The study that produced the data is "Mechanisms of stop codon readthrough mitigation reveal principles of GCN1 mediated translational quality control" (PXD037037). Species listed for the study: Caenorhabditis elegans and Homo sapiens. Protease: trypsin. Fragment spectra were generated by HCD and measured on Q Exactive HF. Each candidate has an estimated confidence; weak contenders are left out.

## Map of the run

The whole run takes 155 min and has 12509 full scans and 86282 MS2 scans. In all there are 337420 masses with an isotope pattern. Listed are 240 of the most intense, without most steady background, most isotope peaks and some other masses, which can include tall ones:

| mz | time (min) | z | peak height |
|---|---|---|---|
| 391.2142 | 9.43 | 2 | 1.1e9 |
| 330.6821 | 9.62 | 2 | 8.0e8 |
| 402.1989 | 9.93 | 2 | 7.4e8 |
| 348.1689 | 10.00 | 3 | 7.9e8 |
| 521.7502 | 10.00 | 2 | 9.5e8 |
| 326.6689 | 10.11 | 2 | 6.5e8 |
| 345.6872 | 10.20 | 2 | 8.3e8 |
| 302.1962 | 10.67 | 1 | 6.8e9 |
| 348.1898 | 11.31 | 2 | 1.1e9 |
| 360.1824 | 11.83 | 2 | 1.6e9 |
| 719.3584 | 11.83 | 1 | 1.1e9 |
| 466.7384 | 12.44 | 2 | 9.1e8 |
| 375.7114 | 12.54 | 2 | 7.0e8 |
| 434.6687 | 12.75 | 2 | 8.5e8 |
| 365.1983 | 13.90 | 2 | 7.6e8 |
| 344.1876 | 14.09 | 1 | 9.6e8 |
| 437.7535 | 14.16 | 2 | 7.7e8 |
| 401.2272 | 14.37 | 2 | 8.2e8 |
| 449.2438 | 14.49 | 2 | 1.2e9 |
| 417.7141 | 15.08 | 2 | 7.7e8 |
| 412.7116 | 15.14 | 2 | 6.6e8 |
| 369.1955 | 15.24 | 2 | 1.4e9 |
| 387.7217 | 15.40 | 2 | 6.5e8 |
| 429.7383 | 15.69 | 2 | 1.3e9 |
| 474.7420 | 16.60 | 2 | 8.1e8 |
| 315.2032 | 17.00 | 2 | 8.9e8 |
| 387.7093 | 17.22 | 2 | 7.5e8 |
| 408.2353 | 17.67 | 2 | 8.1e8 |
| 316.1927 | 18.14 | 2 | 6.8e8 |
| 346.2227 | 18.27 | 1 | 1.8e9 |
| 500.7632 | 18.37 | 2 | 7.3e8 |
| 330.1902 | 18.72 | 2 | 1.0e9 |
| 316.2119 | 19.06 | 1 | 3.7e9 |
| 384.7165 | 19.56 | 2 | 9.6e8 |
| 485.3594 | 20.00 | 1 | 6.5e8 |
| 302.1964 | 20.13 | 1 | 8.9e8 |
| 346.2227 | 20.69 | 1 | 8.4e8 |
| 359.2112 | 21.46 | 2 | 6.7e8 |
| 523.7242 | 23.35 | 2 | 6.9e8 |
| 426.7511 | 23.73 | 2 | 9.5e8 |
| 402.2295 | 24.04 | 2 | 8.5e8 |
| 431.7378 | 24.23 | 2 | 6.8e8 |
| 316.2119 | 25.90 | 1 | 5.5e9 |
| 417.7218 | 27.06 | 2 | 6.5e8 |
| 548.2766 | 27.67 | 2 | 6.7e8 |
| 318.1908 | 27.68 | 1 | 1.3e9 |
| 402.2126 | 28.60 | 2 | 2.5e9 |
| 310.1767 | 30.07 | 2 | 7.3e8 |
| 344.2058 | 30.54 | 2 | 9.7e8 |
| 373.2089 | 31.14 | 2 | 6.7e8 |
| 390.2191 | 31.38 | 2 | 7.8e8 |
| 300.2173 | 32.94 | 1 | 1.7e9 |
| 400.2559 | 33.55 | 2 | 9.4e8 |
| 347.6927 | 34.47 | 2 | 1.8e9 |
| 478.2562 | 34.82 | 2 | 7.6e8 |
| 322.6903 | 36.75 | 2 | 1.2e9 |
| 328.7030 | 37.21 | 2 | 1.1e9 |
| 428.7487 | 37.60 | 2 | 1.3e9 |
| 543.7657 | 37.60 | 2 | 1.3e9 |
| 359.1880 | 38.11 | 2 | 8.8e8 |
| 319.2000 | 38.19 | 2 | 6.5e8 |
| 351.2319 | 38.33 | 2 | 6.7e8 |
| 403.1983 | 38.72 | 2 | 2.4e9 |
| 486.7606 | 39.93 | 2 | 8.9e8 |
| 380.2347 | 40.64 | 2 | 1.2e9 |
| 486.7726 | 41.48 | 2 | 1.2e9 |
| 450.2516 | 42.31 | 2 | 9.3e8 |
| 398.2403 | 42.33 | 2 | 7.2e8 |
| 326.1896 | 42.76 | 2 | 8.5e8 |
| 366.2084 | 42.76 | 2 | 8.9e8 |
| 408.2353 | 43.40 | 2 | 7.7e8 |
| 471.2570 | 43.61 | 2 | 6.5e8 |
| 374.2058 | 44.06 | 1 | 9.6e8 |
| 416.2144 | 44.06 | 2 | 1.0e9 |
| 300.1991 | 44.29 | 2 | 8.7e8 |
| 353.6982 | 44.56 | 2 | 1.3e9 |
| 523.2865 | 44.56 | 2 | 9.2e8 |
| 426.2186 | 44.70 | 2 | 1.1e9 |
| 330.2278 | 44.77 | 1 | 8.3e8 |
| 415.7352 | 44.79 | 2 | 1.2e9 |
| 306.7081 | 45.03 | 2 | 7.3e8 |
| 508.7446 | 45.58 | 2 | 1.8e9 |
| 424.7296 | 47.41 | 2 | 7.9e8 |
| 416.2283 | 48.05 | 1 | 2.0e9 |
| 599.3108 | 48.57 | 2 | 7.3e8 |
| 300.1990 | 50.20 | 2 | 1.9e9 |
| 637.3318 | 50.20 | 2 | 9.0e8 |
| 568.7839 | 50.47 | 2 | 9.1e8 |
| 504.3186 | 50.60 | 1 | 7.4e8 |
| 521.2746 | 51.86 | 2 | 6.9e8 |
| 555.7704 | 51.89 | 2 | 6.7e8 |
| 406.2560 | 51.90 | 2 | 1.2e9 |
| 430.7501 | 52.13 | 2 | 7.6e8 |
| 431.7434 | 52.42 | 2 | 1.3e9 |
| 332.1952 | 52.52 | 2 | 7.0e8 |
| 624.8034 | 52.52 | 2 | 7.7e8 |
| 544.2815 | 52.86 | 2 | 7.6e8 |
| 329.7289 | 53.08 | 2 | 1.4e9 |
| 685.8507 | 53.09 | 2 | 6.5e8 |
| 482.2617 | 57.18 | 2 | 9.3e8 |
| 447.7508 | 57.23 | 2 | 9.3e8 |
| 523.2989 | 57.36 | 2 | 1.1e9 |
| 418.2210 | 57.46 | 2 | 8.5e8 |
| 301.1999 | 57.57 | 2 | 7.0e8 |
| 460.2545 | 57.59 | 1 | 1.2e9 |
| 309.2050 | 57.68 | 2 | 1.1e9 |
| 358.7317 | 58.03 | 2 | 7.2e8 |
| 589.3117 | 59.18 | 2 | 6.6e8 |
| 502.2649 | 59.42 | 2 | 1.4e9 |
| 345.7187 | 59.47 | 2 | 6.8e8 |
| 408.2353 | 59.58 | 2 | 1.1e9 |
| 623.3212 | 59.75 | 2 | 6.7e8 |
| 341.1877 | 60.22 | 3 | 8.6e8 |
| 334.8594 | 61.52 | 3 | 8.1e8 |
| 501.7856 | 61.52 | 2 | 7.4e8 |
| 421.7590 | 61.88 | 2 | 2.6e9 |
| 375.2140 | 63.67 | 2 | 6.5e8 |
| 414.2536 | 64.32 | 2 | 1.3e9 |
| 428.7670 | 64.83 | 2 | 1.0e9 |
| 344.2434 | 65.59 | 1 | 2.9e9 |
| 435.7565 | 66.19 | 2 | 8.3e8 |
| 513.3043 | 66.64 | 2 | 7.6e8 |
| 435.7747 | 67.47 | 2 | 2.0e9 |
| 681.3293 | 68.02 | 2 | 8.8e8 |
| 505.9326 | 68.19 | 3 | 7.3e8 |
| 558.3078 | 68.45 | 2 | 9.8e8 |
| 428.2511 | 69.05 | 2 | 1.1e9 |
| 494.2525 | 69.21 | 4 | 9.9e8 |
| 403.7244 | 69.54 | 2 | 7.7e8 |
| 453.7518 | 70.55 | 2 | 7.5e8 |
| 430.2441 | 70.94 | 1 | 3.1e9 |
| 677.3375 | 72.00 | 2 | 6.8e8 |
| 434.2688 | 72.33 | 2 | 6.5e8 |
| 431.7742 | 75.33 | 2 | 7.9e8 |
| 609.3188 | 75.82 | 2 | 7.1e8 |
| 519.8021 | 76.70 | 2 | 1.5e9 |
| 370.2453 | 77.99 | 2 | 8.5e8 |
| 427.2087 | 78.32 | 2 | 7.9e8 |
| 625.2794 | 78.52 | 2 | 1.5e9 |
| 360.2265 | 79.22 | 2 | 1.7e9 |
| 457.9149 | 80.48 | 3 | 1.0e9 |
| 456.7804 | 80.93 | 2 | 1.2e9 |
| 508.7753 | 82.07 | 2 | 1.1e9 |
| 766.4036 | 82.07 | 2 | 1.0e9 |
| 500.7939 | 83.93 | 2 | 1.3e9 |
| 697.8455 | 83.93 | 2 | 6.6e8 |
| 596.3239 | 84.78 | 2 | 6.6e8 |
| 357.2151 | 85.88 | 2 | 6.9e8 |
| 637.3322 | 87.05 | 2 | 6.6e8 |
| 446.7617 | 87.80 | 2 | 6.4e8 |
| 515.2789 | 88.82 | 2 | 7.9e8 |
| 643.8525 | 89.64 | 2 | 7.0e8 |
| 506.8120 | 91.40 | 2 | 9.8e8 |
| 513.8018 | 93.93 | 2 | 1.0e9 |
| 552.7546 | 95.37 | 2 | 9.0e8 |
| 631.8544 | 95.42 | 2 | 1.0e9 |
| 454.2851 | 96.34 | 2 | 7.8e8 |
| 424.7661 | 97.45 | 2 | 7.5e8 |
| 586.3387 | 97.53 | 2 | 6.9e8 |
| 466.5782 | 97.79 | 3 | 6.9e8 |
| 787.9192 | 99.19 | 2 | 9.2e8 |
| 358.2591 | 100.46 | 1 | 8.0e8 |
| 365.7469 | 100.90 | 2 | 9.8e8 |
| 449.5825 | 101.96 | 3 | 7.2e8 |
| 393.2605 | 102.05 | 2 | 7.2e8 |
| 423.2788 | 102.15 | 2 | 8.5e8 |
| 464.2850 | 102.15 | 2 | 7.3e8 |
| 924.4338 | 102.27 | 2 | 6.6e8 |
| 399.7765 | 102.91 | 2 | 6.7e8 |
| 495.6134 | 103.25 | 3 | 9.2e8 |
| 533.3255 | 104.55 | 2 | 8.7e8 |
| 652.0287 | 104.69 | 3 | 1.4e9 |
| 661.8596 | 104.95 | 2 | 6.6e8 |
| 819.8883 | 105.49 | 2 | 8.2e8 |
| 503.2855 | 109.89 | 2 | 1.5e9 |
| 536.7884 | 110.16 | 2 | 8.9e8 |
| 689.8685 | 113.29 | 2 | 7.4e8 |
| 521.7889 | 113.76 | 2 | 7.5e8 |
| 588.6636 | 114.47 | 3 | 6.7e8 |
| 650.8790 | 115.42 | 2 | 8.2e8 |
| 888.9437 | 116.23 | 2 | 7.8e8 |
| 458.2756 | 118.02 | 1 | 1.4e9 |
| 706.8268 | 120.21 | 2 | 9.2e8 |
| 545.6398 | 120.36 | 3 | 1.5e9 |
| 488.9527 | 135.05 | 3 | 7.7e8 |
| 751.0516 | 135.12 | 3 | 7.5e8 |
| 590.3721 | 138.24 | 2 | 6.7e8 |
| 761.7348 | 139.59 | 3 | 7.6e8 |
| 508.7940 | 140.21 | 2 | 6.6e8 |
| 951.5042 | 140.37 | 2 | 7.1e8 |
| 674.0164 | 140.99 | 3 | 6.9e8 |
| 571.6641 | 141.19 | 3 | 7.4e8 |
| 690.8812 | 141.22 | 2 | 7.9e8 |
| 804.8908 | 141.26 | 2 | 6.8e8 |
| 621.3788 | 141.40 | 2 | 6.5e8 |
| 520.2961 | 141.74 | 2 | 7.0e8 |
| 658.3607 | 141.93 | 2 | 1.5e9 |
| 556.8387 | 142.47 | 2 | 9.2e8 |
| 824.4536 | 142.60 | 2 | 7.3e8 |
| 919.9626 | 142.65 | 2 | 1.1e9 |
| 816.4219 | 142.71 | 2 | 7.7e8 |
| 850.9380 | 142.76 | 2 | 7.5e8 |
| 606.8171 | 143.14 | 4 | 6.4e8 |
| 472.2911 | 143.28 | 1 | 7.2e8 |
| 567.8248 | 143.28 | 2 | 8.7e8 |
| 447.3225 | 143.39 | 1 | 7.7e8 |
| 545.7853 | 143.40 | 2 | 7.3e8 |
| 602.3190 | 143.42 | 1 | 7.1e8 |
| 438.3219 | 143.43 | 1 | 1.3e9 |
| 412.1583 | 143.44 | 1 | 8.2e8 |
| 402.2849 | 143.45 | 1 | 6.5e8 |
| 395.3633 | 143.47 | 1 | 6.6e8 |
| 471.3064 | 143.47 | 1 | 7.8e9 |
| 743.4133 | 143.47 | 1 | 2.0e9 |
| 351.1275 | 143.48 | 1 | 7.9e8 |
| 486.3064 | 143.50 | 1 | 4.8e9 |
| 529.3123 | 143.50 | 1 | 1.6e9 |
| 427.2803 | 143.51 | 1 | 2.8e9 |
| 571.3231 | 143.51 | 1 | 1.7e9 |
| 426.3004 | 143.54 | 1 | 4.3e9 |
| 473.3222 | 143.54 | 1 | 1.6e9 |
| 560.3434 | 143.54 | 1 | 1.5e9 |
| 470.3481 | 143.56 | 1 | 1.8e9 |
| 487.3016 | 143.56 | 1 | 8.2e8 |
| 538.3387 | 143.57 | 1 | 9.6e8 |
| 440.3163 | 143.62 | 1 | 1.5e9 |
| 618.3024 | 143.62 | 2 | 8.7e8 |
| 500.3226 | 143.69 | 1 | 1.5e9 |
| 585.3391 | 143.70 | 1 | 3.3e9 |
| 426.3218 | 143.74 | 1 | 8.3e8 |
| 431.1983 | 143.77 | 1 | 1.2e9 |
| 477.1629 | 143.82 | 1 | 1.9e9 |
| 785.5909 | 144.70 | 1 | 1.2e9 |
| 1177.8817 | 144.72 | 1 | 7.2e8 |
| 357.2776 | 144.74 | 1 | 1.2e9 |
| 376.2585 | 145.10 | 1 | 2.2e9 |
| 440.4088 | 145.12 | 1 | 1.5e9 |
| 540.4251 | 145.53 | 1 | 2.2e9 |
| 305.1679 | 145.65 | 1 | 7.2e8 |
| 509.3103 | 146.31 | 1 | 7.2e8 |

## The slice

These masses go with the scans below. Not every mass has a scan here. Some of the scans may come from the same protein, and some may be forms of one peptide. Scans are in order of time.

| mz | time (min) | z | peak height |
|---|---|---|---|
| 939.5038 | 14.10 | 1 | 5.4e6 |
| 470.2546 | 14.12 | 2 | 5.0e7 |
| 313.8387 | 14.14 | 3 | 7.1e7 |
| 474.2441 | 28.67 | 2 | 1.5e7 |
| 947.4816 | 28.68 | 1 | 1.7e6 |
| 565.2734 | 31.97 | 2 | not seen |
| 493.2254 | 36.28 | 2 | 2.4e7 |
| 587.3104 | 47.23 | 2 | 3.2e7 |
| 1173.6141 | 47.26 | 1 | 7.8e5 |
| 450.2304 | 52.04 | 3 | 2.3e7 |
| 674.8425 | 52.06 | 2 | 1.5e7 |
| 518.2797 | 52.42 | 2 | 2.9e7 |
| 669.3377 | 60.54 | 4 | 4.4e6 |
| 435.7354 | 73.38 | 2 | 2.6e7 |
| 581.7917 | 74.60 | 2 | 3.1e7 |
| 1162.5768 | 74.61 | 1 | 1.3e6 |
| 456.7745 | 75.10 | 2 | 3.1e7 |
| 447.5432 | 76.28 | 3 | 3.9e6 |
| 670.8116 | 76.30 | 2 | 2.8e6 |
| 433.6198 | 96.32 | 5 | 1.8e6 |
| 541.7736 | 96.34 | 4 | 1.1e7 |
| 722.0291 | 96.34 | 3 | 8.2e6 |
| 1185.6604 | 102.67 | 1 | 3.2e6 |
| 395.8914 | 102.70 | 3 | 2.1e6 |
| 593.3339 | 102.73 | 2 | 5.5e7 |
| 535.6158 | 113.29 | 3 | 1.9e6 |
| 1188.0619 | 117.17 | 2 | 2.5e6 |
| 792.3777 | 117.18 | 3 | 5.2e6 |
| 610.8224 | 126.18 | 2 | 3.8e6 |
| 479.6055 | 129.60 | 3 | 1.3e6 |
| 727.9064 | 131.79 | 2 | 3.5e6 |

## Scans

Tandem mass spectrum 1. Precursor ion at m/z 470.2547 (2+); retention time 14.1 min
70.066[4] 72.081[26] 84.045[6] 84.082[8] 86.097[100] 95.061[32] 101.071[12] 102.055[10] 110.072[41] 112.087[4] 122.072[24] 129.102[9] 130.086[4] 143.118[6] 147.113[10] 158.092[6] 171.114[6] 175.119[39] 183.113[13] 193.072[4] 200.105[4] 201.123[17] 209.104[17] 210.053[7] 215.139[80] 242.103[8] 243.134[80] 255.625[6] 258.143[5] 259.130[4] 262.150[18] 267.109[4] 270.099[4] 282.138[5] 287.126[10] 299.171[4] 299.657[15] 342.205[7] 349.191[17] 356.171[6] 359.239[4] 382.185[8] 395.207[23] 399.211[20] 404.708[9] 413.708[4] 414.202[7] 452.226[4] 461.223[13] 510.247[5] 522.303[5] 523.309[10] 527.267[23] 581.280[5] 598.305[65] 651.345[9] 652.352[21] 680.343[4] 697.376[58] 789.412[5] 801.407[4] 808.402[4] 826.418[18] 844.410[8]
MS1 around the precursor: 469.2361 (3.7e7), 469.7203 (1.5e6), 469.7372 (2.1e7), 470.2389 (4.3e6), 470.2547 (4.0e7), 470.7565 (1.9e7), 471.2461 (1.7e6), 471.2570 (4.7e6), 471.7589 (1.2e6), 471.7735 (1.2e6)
Peptide call: LEVAQHSR (almost certain)
Protein: Large ribosomal subunit protein eL43 (rpl-37A, Q9U2A8)
Peak assignments: 72.081: imm V, 84.045: imm E-H2O, 86.097: imm L/I, 101.071: imm Q, 102.055: imm E, 110.072: imm H, 112.087: imm R-NH3, 143.118: internal VA-CO, 158.092: y1-NH3, 171.114: internal VA, 175.119: y1, 200.105: internal AQ, 215.139: a2, 243.134: b2, 255.625: y4-NH3++, 262.150: y2, 299.171: internal VAQ, 299.657: y5++, 342.205: b3, 349.191: y6++, 382.185: y3-NH3, 399.211: y3, 404.708: y7-H2O++, 413.708: y7++, 510.247: y4-NH3, 527.267: y4, 581.280: y5-NH3, 598.305: y5, 680.343: y6-NH3, 697.376: y6, 808.402: y7-H2O, 826.418: y7

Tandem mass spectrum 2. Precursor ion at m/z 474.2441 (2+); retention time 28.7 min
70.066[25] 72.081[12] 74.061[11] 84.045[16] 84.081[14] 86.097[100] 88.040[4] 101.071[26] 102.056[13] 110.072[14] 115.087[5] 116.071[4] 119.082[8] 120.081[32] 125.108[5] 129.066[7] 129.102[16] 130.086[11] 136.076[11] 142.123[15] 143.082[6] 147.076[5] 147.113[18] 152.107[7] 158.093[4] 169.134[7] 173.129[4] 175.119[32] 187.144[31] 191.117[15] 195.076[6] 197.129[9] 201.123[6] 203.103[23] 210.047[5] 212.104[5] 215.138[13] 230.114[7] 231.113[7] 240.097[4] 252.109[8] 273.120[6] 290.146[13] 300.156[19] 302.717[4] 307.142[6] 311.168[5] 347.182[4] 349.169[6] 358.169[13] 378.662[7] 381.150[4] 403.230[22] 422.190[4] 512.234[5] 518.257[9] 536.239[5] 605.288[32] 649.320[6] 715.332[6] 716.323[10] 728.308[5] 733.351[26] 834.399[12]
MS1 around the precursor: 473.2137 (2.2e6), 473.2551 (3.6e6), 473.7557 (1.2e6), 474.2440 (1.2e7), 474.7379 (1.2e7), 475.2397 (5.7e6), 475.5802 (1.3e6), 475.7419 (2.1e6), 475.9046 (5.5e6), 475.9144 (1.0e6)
Peptide call: LTQSDIDR (almost certain)
Protein: Heat shock protein 70 (CELE_F44E5.4, G5ECU5)
Peak assignments: 74.061: imm T, 84.045: imm Q-NH3, 86.097: imm L/I, 88.040: imm D, 101.071: imm Q, 158.093: y1-NH3, 175.119: y1, 187.144: a2, 197.129: b2-H2O, 212.104: internal TQ-H2O, 215.138: b2, 230.114: internal TQ, 273.120: y2-NH3, 290.146: y2, 358.169: y6-H2O++, 403.230: y3, 518.257: y4, 605.288: y5, 715.332: y6-H2O, 716.323: y6-NH3, 733.351: y6, 834.399: y7

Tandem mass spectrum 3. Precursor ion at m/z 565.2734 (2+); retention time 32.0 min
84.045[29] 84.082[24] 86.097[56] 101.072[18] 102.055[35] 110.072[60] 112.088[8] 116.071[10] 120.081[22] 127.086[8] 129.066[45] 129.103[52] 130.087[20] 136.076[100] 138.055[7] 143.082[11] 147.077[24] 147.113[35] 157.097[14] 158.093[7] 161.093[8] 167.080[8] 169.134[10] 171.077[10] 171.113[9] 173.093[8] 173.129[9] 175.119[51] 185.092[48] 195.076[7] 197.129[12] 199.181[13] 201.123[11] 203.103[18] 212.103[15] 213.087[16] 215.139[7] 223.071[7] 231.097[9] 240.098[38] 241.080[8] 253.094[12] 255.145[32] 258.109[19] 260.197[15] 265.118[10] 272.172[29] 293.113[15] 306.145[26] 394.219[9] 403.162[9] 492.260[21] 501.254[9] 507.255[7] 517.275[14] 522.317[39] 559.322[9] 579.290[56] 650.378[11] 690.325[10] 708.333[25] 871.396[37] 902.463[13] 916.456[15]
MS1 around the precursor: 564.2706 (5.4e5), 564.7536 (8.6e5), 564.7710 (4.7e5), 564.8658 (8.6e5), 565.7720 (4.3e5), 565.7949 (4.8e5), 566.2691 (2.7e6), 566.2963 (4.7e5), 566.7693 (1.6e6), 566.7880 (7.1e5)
Peptide call: DPPFSEAHTK via the M+1 peak (about even)
Protein: Amidase domain-containing protein (CELE_Y53F4B.18, Q9NAB7), if the peptide is right
Peak assignments: 84.045: imm E-H2O, 84.082: imm K-NH3, 102.055: imm E, 110.072: imm H, 120.081: imm F, 129.103: y1-H2O, 130.087: y1-NH3, 147.113: y1, 185.092: a2, 195.076: b2-H2O, 213.087: b2, 507.255: y9++, 916.456: y8

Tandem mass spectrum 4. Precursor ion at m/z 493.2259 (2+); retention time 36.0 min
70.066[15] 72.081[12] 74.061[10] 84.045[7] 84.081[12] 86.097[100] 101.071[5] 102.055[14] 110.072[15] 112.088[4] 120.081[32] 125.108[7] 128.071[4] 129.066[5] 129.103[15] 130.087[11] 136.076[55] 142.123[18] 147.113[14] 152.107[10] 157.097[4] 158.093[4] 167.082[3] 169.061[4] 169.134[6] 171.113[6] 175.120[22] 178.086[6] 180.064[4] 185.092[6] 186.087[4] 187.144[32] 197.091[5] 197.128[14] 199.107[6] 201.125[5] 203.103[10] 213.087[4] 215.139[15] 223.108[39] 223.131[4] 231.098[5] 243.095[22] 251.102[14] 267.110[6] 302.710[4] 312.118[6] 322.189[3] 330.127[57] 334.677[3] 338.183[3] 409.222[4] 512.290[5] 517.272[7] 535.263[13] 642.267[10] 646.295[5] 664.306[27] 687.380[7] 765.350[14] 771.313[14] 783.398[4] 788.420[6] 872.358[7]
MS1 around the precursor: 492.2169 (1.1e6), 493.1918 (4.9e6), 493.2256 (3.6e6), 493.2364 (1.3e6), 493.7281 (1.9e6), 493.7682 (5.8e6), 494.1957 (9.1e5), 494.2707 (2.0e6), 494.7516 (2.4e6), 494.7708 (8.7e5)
Peptide call: no reliable match

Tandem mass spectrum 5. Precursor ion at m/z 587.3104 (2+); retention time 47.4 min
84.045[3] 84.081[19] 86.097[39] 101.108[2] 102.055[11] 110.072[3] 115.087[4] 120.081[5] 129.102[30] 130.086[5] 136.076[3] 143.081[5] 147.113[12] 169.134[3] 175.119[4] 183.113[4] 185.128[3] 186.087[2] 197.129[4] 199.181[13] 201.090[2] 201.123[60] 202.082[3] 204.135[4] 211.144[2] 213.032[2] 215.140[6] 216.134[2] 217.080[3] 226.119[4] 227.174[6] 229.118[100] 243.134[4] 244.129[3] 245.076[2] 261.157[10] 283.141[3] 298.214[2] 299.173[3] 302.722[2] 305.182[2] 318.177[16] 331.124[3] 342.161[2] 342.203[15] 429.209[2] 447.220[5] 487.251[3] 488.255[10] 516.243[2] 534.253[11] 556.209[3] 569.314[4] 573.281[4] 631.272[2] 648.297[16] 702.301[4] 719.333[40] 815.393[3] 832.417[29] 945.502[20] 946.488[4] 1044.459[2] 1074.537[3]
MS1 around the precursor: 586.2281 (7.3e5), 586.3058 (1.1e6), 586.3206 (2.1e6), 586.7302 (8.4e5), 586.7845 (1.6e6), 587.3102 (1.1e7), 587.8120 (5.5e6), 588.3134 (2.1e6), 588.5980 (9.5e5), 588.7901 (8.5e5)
Peptide call: VEILANSEGNK (almost certain)
Protein: Heat shock protein 70 (CELE_F44E5.4, G5ECU5)
Peak assignments: 84.045: imm E-H2O, 84.081: imm K-NH3, 86.097: imm L/I, 101.108: imm K, 102.055: imm E, 129.102: y1-H2O, 130.086: y1-NH3, 147.113: y1, 185.128: internal LA, 186.087: internal AN, 199.181: internal IL-CO, 201.123: a2, 202.082: internal NS, 215.140: internal EI-CO, 217.080: internal SE, 227.174: internal IL, 229.118: b2, 243.134: internal EI, 244.129: y2-NH3, 261.157: y2, 298.214: internal ILA, 299.173: internal LAN, 318.177: y3, 331.124: internal NSE, 342.203: b3, 429.209: y4-H2O, 447.220: y4, 516.243: y5-H2O, 534.253: y5, 631.272: y6-NH3, 648.297: y6, 702.301: y7-NH3, 719.333: y7, 815.393: y8-NH3, 832.417: y8, 945.502: y9, 1074.537: y10

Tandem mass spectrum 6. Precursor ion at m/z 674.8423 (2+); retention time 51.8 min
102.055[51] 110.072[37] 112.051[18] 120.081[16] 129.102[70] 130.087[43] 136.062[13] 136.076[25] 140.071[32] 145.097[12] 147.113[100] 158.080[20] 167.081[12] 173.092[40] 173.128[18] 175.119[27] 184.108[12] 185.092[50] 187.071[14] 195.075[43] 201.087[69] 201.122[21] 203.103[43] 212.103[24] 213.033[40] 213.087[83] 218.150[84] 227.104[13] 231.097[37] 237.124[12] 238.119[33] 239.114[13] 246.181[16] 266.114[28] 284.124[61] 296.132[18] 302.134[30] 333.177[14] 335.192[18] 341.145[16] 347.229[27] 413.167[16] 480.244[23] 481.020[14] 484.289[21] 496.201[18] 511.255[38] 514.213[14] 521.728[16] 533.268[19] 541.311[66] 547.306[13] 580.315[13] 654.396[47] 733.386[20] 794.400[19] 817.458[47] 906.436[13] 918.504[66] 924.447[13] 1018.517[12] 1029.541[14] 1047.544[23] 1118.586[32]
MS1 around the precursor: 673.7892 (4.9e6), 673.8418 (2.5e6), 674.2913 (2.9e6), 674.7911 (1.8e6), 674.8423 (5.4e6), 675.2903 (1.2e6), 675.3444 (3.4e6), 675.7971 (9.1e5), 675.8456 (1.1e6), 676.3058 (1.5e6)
Peptide call: ETAETYLGHTVK (almost certain)
Protein: Heat shock protein 70 (CELE_F44E5.4, G5ECU5)
Peak assignments: 102.055: a1, 110.072: imm H, 129.102: y1-H2O, 130.087: y1-NH3, 136.076: imm Y, 145.097: internal TA-CO, 147.113: y1, 173.092: internal TA, 173.128: internal TV-CO, 201.087: internal AE, 201.122: internal TV, 203.103: a2, 213.087: b2-H2O, 231.097: b2, 239.114: internal HT, 246.181: y2, 284.124: b3-H2O, 302.134: b3, 347.229: y3, 413.167: b4-H2O, 484.289: y4, 514.213: b5-H2O, 541.311: y5, 654.396: y6, 817.458: y7, 918.504: y8, 1029.541: y9-H2O, 1047.544: y9, 1118.586: y10

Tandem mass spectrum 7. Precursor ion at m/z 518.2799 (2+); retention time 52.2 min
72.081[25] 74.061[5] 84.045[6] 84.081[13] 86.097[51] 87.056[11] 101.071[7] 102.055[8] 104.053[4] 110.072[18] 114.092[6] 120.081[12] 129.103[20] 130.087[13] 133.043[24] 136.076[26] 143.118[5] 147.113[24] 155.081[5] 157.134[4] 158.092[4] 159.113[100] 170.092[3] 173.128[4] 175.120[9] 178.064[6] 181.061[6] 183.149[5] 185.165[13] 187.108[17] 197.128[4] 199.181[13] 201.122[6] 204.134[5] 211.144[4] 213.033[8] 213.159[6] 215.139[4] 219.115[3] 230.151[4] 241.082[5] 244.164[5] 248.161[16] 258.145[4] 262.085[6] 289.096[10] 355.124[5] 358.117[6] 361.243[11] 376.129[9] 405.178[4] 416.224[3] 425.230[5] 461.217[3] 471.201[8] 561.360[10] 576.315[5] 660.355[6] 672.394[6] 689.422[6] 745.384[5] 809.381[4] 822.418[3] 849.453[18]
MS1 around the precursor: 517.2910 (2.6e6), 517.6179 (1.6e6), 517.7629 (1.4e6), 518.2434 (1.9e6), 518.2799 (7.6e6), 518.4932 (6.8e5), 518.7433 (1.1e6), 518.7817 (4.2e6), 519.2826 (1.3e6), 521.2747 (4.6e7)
Peptide call: SVC[+57.0215]QSILTK (almost certain)
Protein: Heat shock protein 70 (CELE_F44E5.4, G5ECU5)
Peak assignments: 72.081: imm V, 74.061: imm T, 84.045: imm Q-NH3, 84.081: imm K-NH3, 86.097: imm L/I, 101.071: imm Q, 129.103: y1-H2O, 130.087: y1-NH3, 133.043: imm C(cam), 147.113: y1, 159.113: a2, 173.128: internal SI-CO, 187.108: b2, 197.128: internal LT-H2O, 201.122: internal SI, 215.139: internal LT, 230.151: y2-H2O, 248.161: y2, 289.096: internal C[+57.0215]Q, 358.117: internal C[+57.0215]QS-H2O, 361.243: y3, 376.129: internal C[+57.0215]QS, 416.224: y7-H2O++, 425.230: y7++, 561.360: y5, 672.394: y6-NH3, 689.422: y6, 849.453: y7

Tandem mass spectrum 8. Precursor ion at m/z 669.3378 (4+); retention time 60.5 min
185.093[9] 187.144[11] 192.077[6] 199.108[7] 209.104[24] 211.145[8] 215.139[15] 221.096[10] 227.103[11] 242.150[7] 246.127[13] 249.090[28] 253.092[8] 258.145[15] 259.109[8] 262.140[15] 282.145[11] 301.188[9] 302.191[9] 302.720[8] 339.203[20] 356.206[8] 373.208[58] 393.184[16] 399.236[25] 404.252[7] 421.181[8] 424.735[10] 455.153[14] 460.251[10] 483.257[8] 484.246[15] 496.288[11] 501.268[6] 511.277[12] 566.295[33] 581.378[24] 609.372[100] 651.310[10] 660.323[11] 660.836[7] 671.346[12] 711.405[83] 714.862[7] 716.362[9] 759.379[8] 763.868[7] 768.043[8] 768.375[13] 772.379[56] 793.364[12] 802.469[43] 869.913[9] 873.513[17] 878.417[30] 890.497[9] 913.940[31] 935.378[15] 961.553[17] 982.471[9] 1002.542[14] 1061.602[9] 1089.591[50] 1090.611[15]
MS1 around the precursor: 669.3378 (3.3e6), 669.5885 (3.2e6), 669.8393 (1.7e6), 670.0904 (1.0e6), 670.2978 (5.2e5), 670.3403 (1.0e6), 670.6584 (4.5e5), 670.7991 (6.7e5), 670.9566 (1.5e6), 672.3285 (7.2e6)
Peptide call: RIEPLPP[+15.9949]AAQHDSDPDAHPIQPEK (less likely); else RIEPLP[+15.9949]PAAQHDSDPDAHPIQPEK (less likely)
The doubt is over which residue is modified.
Protein: Polypeptide N-acetylgalactosaminyltransferase 3 (gly-3, P34678), if the peptide is right
Peak assignments (best match): 185.093: internal P[+15.9949]A, 199.108: internal EP-CO, 209.104: internal AH, 211.145: internal PL, 227.103: internal EP, 242.150: internal IQ, 253.092: internal HD, 258.145: y2-H2O, 282.145: internal PP[+15.9949]A, 339.203: internal PIQ, 356.206: y6++, 373.208: y3, 399.236: b3, 421.181: internal PDAH, 424.735: y7++, 455.153: internal HDSD, 460.251: y8++, 483.257: y4-H2O, 484.246: y4-NH3, 496.288: b4, 501.268: y4, 566.295: y10++, 581.378: a5, 609.372: b5, 671.346: b12++, 711.405: y6, 714.862: b13++, 759.379: y21+++, 763.868: b14-NH3++, 768.043: b21+++, 768.375: b21+++ M+1, 772.379: b14++, 793.364: y14++, 869.913: b16-NH3++, 878.417: b16++, 890.497: b8, 913.940: b17++, 961.553: b9, 982.471: b18++, 1089.591: b10

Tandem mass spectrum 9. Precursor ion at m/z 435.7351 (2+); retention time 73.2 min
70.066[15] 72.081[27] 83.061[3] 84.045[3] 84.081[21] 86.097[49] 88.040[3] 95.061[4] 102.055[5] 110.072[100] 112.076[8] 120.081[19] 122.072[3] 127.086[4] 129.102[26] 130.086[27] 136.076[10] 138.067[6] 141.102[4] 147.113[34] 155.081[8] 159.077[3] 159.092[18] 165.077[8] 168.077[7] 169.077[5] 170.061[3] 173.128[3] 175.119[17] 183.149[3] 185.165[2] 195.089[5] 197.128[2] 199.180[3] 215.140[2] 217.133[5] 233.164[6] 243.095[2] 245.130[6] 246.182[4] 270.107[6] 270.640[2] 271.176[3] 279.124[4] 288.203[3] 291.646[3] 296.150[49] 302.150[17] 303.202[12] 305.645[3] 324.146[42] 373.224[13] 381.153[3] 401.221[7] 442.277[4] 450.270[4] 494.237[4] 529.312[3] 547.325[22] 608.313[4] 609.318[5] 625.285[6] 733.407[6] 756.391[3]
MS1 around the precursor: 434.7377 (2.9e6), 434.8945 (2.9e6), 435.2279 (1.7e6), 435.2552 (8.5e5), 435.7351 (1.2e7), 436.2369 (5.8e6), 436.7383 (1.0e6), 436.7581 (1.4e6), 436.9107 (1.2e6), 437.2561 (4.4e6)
Peptide call: HWPFGVK (almost certain)
Protein: Heat shock protein 70 (CELE_F44E5.4, G5ECU5)
Peak assignments: 70.066: imm P, 72.081: imm V, 84.081: imm K-NH3, 110.072: imm H, 120.081: imm F, 129.102: y1-H2O, 130.086: y1-NH3, 147.113: y1, 159.092: imm W, 217.133: internal PF-CO, 245.130: internal PF, 246.182: y2, 296.150: a2, 302.150: internal PFG, 303.202: y3, 324.146: b2, 401.221: internal PFGV, 450.270: y4, 547.325: y5, 625.285: b5, 733.407: y6

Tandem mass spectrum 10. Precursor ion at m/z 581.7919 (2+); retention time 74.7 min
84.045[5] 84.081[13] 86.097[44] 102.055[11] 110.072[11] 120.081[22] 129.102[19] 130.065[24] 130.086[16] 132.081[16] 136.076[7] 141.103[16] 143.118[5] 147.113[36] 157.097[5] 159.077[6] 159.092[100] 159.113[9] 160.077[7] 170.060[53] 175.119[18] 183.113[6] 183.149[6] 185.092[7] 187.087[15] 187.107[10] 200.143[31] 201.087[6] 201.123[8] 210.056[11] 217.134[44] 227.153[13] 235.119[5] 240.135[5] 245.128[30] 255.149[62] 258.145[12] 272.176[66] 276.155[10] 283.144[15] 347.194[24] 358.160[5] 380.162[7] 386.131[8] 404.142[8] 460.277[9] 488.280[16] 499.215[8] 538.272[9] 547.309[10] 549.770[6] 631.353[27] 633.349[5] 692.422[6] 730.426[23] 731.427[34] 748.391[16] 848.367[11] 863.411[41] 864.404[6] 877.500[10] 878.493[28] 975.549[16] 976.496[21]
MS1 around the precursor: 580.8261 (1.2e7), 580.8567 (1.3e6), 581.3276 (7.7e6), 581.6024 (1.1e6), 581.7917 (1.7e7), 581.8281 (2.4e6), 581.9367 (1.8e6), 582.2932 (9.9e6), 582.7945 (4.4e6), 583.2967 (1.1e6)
Peptide call: WLDSNSLAEK (almost certain)
Protein: Heat shock protein 70 (CELE_F44E5.4, G5ECU5)
Peak assignments: 84.045: imm E-H2O, 84.081: imm K-NH3, 86.097: imm L/I, 102.055: imm E, 129.102: y1-H2O, 130.086: y1-NH3, 147.113: y1, 159.092: imm W, 258.145: y2-H2O, 272.176: a2, 276.155: y2, 347.194: y3, 404.142: internal DSNS, 460.277: y4, 547.309: y5, 748.391: y7, 863.411: y8, 976.496: y9

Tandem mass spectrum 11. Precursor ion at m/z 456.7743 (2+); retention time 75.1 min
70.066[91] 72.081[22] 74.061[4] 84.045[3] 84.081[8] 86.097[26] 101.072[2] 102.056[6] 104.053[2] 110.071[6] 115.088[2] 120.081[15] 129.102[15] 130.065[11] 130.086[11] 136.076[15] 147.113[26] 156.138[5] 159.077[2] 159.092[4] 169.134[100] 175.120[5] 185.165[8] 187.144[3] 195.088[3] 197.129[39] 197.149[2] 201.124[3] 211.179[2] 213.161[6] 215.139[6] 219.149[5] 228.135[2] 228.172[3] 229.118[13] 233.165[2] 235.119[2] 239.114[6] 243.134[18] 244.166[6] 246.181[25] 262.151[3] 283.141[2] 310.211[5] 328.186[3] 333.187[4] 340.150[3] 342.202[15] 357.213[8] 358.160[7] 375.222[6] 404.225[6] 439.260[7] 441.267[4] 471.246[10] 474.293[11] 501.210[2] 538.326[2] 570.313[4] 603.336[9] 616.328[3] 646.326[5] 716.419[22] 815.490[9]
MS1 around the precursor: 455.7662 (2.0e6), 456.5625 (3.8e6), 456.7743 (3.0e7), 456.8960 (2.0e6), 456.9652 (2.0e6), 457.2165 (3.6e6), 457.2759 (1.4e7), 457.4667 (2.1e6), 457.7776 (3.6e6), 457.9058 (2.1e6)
Peptide call: PVIEVEVK (almost certain)
Protein: Heat shock protein 70 (CELE_F44E5.4, G5ECU5)
Peak assignments: 70.066: imm P, 72.081: imm V, 84.045: imm E-H2O, 84.081: imm K-NH3, 86.097: imm L/I, 102.056: imm E, 129.102: y1-H2O, 130.086: y1-NH3, 147.113: y1, 169.134: a2, 185.165: internal VI-CO, 197.129: b2, 201.124: internal EV-CO, 213.161: internal VI, 215.139: internal IE-CO, 228.172: y2-H2O, 229.118: internal EV, 243.134: internal IE, 246.181: y2, 310.211: b3, 328.186: internal VEV, 340.150: internal EVE-H2O, 342.202: internal VIE, 357.213: y3-H2O, 358.160: internal EVE, 375.222: y3, 439.260: b4, 471.246: internal IEVE, 474.293: y4, 538.326: b5, 603.336: y5, 716.419: y6, 815.490: y7

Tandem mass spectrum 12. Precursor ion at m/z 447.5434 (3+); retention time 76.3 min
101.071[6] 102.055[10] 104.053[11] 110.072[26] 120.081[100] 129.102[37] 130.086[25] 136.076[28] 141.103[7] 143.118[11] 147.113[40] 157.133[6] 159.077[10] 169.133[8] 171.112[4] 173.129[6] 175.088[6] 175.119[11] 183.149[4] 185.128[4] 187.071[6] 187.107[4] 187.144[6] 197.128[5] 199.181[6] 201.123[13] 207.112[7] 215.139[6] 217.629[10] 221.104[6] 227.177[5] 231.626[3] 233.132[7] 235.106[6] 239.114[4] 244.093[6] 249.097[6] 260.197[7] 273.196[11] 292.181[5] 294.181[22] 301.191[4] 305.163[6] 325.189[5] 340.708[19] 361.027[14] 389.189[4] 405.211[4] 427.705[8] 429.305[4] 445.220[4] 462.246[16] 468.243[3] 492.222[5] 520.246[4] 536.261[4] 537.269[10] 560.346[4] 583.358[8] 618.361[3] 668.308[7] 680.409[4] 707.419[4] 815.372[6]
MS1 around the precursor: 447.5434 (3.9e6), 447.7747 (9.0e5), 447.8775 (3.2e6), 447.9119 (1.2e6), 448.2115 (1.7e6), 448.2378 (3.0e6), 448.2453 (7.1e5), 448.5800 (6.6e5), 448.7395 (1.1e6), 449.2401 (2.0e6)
Peptide call: M[+15.9949]LQHFMNEFK (almost certain)
Protein: Heat shock protein 70 (CELE_F44E5.4, G5ECU5)
Peak assignments: 101.071: imm Q, 102.055: imm E, 104.053: imm M, 110.072: imm H, 120.081: imm F, 129.102: y1-H2O, 130.086: y1-NH3, 147.113: y1, 197.128: b2-CH4SO, 233.132: a2, 244.093: internal NE, 294.181: y2, 325.189: b3-CH4SO, 389.189: b3, 405.211: y3-H2O, 462.246: b4-CH4SO, 520.246: y4-NH3, 537.269: y4, 668.308: y5, 815.372: y6

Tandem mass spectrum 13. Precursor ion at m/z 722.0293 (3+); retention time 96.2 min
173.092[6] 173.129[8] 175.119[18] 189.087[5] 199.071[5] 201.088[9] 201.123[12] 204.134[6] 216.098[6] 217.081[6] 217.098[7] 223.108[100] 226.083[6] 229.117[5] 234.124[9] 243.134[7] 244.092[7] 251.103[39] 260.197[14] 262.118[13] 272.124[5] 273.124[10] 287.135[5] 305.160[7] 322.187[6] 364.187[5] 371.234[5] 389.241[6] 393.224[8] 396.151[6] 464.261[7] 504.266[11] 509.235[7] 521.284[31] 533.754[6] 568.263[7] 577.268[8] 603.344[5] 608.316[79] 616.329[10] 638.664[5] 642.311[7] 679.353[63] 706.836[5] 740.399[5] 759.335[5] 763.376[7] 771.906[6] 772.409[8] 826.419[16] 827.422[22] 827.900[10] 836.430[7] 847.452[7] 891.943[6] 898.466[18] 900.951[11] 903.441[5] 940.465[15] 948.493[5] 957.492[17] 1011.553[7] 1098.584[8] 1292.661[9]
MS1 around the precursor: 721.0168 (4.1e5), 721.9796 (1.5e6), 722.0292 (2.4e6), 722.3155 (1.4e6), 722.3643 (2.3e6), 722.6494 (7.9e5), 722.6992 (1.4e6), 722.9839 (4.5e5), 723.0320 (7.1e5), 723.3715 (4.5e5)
Peptide call: SYLEEHLGHSIASHVDELK (almost certain)
Protein: Large ribosomal subunit protein mL49 (mrpl-49, Q21939)
Peak assignments: 173.129: internal SI-CO, 201.123: internal SI, 223.108: a2, 243.134: internal LE, 251.103: b2, 260.197: y2, 364.187: b3, 371.234: y3-H2O, 389.241: y3, 396.151: internal EEH, 504.266: y4, 509.235: internal LEEH, 533.754: b9++, 568.263: b10-H2O++, 577.268: b10++, 603.344: y5, 638.664: y17+++, 740.399: y6, 759.335: b6, 771.906: y14++, 772.409: y14++ M+1, 827.422: y7, 836.430: y15++, 891.943: y16-H2O++, 898.466: y8, 900.951: y16++, 948.493: y17-H2O++, 957.492: y17++, 1011.553: y9, 1098.584: y10, 1292.661: y12
Further peaks fit a co-eluting peptide: FNDGTQDETSENFASGAAFR, charge 3, m/z 721.98; its peaks: 175.119: y1, 262.118: b2, 322.187: y2, 393.224: y3, 464.261: y4, 521.284: y5, 608.316: y6, 679.353: y7, 826.419: y8, 940.465: y9

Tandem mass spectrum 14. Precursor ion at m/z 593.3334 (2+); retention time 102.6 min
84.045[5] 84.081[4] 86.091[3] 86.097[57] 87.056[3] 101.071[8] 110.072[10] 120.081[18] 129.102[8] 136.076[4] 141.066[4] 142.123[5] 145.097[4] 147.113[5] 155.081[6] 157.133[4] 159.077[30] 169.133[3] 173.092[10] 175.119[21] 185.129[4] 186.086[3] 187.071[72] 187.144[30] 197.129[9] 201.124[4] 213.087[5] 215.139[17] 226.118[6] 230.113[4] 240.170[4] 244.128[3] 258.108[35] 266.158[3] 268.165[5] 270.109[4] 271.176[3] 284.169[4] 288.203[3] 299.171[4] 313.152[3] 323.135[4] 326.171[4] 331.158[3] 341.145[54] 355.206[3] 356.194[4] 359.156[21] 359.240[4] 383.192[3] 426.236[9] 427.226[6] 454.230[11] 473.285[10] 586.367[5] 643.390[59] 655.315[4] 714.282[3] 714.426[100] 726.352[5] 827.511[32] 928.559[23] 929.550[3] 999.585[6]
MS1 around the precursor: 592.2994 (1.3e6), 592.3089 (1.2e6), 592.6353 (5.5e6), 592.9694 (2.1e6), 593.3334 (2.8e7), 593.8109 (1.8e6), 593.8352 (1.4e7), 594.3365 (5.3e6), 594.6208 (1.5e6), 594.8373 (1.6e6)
Peptide call: DAATIAGLNAIR (almost certain)
Protein: Heat shock protein 70 (CELE_F44E5.4, G5ECU5)
Peak assignments: 86.097: imm L/I, 87.056: imm N, 145.097: internal AT-CO, 155.081: internal AT-H2O, 157.133: internal IA-CO, 159.077: a2, 173.092: internal AT, 175.119: y1, 185.129: internal IA, 186.086: internal NA, 187.071: b2, 187.144: internal TI-CO, 197.129: internal TI-H2O, 215.139: internal TI, 226.118: internal AAT-H2O, 230.113: a3, 244.128: internal AAT, 258.108: b3, 271.176: y2-NH3, 288.203: y2, 299.171: internal LNA, 341.145: b4-H2O, 356.194: internal AGLN, 359.156: b4, 359.240: y3, 454.230: b5-H2O, 473.285: y4, 586.367: y5, 643.390: y6, 714.426: y7, 827.511: y8, 928.559: y9

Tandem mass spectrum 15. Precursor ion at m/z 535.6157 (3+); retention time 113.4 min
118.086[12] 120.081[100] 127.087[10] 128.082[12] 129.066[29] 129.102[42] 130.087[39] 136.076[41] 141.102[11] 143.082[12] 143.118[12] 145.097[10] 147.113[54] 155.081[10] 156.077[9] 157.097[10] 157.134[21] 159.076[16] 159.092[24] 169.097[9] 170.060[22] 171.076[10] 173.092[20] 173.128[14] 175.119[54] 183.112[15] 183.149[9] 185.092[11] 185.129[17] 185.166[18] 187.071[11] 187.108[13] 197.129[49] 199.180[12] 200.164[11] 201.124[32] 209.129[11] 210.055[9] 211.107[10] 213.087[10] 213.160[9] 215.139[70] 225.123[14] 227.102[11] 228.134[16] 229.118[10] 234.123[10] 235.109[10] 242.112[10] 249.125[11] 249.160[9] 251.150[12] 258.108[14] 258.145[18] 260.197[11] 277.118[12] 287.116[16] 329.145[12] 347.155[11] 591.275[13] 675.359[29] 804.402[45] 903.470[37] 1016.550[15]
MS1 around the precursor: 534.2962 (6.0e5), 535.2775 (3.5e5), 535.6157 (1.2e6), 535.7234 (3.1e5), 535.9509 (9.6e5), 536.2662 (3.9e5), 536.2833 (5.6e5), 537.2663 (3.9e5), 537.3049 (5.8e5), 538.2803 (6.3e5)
Peptide call: EISSTALVESYIHR (highly likely)
Protein: Amidase domain-containing protein (CELE_Y53F4B.18, Q9NAB7)
Peak assignments: 136.076: imm Y, 175.119: y1, 215.139: a2, 225.123: b2-H2O, 347.155: internal SSTA, 675.359: y5, 804.402: y6, 903.470: y7, 1016.550: y8

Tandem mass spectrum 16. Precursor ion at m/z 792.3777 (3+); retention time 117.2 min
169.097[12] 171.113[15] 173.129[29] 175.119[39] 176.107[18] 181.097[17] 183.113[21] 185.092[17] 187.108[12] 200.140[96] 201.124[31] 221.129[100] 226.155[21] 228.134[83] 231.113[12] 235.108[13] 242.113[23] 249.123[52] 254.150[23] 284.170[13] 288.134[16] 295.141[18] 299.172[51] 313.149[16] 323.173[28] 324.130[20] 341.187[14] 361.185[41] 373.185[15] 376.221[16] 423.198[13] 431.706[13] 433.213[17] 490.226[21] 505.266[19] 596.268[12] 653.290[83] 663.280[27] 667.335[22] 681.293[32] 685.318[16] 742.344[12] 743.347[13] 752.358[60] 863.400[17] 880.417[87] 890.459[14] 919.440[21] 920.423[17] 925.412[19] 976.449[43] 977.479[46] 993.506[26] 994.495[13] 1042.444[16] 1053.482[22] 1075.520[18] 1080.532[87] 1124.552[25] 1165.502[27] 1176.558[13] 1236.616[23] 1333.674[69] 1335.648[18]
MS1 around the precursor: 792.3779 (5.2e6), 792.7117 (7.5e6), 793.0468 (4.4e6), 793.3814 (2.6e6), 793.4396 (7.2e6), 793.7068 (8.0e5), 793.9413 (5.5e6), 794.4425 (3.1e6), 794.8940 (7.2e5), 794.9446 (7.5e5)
Peptide call: TFTTYADNQPGVSIQVYEGER (almost certain)
Protein: Heat shock protein 70 (CELE_F44E5.4, G5ECU5)
Peak assignments: 169.097: internal VS-H2O, 173.129: internal SI-CO, 175.119: y1, 181.097: y3++, 183.113: internal SI-H2O, 187.108: internal VS, 200.140: internal QV-CO, 201.124: internal SI, 221.129: a2, 228.134: internal QV, 231.113: b2-H2O, 235.108: internal YA, 249.123: b2, 254.150: internal PGV, 361.185: y3, 431.706: y7-H2O++, 433.213: b4-H2O, 490.226: y4, 596.268: b5-H2O, 653.290: y5, 667.335: y12++, 685.318: b6, 752.358: y6, 863.400: y7-NH3, 880.417: y7, 993.506: y8, 1042.444: b9, 1080.532: y9, 1236.616: y11, 1333.674: y12
Further peaks fit a co-eluting peptide: DAHVNGSPFQFTVGSFSEGGAHK, charge 3, m/z 792.71; its peaks: 284.170: y2, 324.130: b3, 423.198: b4, 681.293: b7, 925.412: b9, 976.449: y10, 1053.482: b10, 1075.520: y11, 1176.558: y12

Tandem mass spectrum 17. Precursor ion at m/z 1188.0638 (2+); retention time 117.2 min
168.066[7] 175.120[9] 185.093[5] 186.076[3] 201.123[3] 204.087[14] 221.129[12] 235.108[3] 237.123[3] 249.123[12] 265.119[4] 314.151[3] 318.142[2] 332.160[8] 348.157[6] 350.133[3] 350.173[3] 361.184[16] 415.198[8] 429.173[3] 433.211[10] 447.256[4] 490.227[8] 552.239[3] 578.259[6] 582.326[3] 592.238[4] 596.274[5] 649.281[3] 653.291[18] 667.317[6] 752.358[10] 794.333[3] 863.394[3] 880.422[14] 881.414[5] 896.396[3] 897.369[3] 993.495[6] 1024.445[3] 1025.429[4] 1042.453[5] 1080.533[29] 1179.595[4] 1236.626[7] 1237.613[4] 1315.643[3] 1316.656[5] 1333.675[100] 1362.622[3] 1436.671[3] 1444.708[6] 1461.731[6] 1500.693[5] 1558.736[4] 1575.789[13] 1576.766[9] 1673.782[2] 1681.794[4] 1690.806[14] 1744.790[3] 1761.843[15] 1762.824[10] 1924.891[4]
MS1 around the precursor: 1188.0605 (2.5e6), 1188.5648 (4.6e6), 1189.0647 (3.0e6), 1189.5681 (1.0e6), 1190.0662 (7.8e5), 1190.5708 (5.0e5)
Same neutral mass as scan 16, at another charge and at about the same time. Recurring here: scan 16's y4, y5, y6, y7, y8, y9, y11 and y12.
Peptide call: TFTTYADNQPGVSIQVYEGER (almost certain)
Protein: Heat shock protein 70 (CELE_F44E5.4, G5ECU5)
Peak assignments: 175.120: y1, 201.123: internal SI, 221.129: a2, 235.108: internal YA, 237.123: internal TY-CO, 249.123: b2, 265.119: internal TY, 332.160: b3-H2O, 350.133: internal YAD, 350.173: b3, 361.184: y3, 429.173: internal ADNQ, 433.211: b4-H2O, 490.227: y4, 582.326: internal PGVSIQ, 596.274: b5-H2O, 653.291: y5, 667.317: b6-H2O, 752.358: y6, 863.394: y7-NH3, 880.422: y7, 881.414: y16++, 897.369: b8-NH3, 993.495: y8, 1024.445: b9-H2O, 1025.429: b9-NH3, 1042.453: b9, 1080.533: y9, 1179.595: y10, 1236.626: y11, 1316.656: y12-NH3, 1333.675: y12, 1444.708: y13-NH3, 1461.731: y13, 1558.736: y14-NH3, 1575.789: y14, 1673.782: y15-NH3, 1690.806: y15, 1761.843: y16, 1924.891: y17

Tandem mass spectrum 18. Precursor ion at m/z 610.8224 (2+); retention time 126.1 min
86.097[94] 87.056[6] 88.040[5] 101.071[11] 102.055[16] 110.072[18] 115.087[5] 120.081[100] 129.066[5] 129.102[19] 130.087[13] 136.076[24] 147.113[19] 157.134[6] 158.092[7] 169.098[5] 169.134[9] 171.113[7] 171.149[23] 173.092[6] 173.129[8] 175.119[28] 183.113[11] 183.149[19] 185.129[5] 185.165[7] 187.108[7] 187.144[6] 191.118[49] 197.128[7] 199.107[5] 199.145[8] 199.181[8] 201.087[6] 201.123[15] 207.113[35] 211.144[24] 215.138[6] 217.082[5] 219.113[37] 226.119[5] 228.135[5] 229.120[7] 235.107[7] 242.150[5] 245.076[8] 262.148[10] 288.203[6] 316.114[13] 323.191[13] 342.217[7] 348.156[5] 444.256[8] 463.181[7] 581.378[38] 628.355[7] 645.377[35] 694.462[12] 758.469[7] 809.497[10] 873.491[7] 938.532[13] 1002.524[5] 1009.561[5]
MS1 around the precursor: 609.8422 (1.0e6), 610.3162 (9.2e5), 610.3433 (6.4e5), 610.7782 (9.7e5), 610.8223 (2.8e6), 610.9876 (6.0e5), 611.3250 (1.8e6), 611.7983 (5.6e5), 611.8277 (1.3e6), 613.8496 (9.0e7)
Peptide call: FAEDLPLM[+15.9949]LR (almost certain)
Protein: Amidase domain-containing protein (CELE_Y53F4B.18, Q9NAB7)
Peak assignments: 86.097: imm L/I, 88.040: imm D, 102.055: imm E, 120.081: imm F, 158.092: y1-NH3, 173.092: internal AE-CO, 175.119: y1, 183.149: internal LP-CO, 191.118: a2, 201.087: internal AE, 201.123: internal DL-CO, 211.144: internal LP, 217.082: internal ED-CO, 219.113: b2, 229.120: internal DL, 245.076: internal ED, 288.203: y2, 316.114: internal AED, 323.191: y5++, 348.156: b3, 463.181: b4, 581.378: y5-CH4SO, 628.355: y5-NH3, 645.377: y5, 694.462: y6-CH4SO, 758.469: y6, 873.491: y7, 938.532: y8-CH4SO, 1002.524: y8

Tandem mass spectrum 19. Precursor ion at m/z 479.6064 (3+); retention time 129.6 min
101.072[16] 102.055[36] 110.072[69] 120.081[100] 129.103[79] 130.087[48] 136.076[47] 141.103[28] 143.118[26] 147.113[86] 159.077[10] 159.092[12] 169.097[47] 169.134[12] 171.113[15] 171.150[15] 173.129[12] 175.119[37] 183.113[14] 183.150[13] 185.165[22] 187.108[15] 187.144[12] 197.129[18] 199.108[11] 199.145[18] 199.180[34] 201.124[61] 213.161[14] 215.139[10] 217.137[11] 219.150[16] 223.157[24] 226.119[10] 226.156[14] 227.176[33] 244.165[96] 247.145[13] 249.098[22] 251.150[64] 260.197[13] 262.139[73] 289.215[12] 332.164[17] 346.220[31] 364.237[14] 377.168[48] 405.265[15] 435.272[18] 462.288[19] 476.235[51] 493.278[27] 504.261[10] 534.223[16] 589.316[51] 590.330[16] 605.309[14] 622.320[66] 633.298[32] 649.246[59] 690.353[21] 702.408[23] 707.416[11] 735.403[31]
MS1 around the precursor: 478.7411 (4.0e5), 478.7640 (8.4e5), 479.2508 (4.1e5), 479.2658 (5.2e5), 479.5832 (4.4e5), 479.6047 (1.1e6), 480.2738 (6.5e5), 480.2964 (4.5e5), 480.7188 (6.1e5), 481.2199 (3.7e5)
Peptide call: HLLEEIILVDDK (almost certain)
Protein: Polypeptide N-acetylgalactosaminyltransferase 3 (gly-3, P34678)
Peak assignments: 102.055: imm E, 110.072: imm H, 129.103: y1-H2O, 130.087: y1-NH3, 147.113: y1, 223.157: a2, 247.145: b4++, 251.150: b2, 262.139: y2, 346.220: b3-H2O, 364.237: b3, 377.168: y3, 476.235: y4, 493.278: b4, 589.316: y5, 622.320: b5, 702.408: y6, 735.403: b6

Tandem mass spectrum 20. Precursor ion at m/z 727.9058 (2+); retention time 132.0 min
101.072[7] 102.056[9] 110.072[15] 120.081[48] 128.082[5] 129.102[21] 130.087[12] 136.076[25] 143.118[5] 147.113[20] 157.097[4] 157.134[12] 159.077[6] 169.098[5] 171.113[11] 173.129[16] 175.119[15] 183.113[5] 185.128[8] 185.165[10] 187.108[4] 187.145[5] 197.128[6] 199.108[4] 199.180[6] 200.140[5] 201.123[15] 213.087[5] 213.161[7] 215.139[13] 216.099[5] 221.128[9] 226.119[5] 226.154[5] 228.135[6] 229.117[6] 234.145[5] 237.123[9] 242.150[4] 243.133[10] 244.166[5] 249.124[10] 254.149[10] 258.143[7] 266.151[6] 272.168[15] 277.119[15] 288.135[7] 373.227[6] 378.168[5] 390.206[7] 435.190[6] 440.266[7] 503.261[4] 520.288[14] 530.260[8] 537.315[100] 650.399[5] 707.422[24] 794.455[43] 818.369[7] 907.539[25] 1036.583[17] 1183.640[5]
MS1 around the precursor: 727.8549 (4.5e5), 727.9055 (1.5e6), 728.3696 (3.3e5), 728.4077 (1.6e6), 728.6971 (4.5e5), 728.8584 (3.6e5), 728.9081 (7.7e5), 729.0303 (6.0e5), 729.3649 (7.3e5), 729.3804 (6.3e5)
Peptide call: LGTFELSGIPPAPR (almost certain)
Protein: Heat shock protein 70 (CELE_F44E5.4, G5ECU5)
Peak assignments: 102.056: imm E, 120.081: imm F, 143.118: a2, 159.077: internal GT, 169.098: internal PA, 171.113: b2, 173.129: internal LS-CO, 175.119: y1, 183.113: internal LS-H2O, 201.123: internal LS, 215.139: internal EL-CO, 221.128: internal TF-CO, 243.133: internal EL, 244.166: a3, 249.124: internal TF, 254.149: b3-H2O, 258.143: internal LSG, 266.151: internal PPA, 277.119: internal FE, 378.168: internal TFE, 390.206: internal FEL, 435.190: internal GTFE, 440.266: y4, 520.288: y5-NH3, 530.260: b5-H2O, 537.315: y5, 650.399: y6, 707.422: y7, 794.455: y8, 907.539: y9, 1036.583: y10, 1183.640: b12

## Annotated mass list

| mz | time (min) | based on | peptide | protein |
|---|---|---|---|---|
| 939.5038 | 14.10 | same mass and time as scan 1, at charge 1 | LEVAQHSR | rpl-37A |
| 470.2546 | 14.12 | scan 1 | LEVAQHSR | rpl-37A |
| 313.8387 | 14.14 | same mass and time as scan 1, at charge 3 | LEVAQHSR | rpl-37A |
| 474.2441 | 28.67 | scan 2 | LTQSDIDR | Heat shock protein 70 (G5ECU5) |
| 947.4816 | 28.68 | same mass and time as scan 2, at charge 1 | LTQSDIDR | Heat shock protein 70 (G5ECU5) |
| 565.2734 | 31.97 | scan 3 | DPPFSEAHTK via the M+1 peak (uncertain) | Amidase domain-containing protein (Q9NAB7), if the peptide is right |
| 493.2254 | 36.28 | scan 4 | no label | - |
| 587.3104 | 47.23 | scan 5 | VEILANSEGNK | Heat shock protein 70 (G5ECU5) |
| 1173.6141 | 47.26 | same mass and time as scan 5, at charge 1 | VEILANSEGNK | Heat shock protein 70 (G5ECU5) |
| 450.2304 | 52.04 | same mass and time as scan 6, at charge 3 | ETAETYLGHTVK | Heat shock protein 70 (G5ECU5) |
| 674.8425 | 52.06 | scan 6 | ETAETYLGHTVK | Heat shock protein 70 (G5ECU5) |
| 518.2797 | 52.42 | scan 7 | SVC[+57.0215]QSILTK | Heat shock protein 70 (G5ECU5) |
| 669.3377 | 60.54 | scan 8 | RIEPLPP[+15.9949]AAQHDSDPDAHPIQPEK (only a guess) | gly-3, if the peptide is right |
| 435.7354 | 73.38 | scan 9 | HWPFGVK | Heat shock protein 70 (G5ECU5) |
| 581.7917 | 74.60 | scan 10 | WLDSNSLAEK | Heat shock protein 70 (G5ECU5) |
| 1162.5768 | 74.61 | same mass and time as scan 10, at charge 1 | WLDSNSLAEK | Heat shock protein 70 (G5ECU5) |
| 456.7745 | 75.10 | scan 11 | PVIEVEVK | Heat shock protein 70 (G5ECU5) |
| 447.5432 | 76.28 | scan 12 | M[+15.9949]LQHFMNEFK | Heat shock protein 70 (G5ECU5) |
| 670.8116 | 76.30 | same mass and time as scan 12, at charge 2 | M[+15.9949]LQHFMNEFK | Heat shock protein 70 (G5ECU5) |
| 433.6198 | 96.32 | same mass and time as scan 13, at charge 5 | SYLEEHLGHSIASHVDELK | mrpl-49 |
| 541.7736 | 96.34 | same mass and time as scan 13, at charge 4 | SYLEEHLGHSIASHVDELK | mrpl-49 |
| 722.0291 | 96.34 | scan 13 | SYLEEHLGHSIASHVDELK | mrpl-49 |
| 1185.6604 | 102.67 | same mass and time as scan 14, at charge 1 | DAATIAGLNAIR | Heat shock protein 70 (G5ECU5) |
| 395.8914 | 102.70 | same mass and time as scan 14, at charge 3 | DAATIAGLNAIR | Heat shock protein 70 (G5ECU5) |
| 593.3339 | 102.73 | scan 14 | DAATIAGLNAIR | Heat shock protein 70 (G5ECU5) |
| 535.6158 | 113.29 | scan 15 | EISSTALVESYIHR | Amidase domain-containing protein (Q9NAB7) |
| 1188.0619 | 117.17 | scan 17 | TFTTYADNQPGVSIQVYEGER | Heat shock protein 70 (G5ECU5) |
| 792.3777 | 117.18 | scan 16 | TFTTYADNQPGVSIQVYEGER | Heat shock protein 70 (G5ECU5) |
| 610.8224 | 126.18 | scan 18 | FAEDLPLM[+15.9949]LR | Amidase domain-containing protein (Q9NAB7) |
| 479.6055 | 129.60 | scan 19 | HLLEEIILVDDK | gly-3 |
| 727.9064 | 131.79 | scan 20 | LGTFELSGIPPAPR | Heat shock protein 70 (G5ECU5) |

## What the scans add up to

- Scans 2, 5, 6, 7, 9, 10, 11, 12, 14, 16, 17 and 20: 11 peptides of Heat shock protein 70 (CELE_F44E5.4, G5ECU5). These scans cover residues 26-36, 89-95, 101-108, 129-140, 160-171, 238-247, 428-448, 457-470, 511-518, 579-588 and 600-608 of its 645 residues.
- Scans 15 and 18: 2 peptides of Amidase domain-containing protein (CELE_Y53F4B.18, Q9NAB7). These scans cover residues 66-79 and 278-287 of its 535 residues. Scan 3 may belong here too.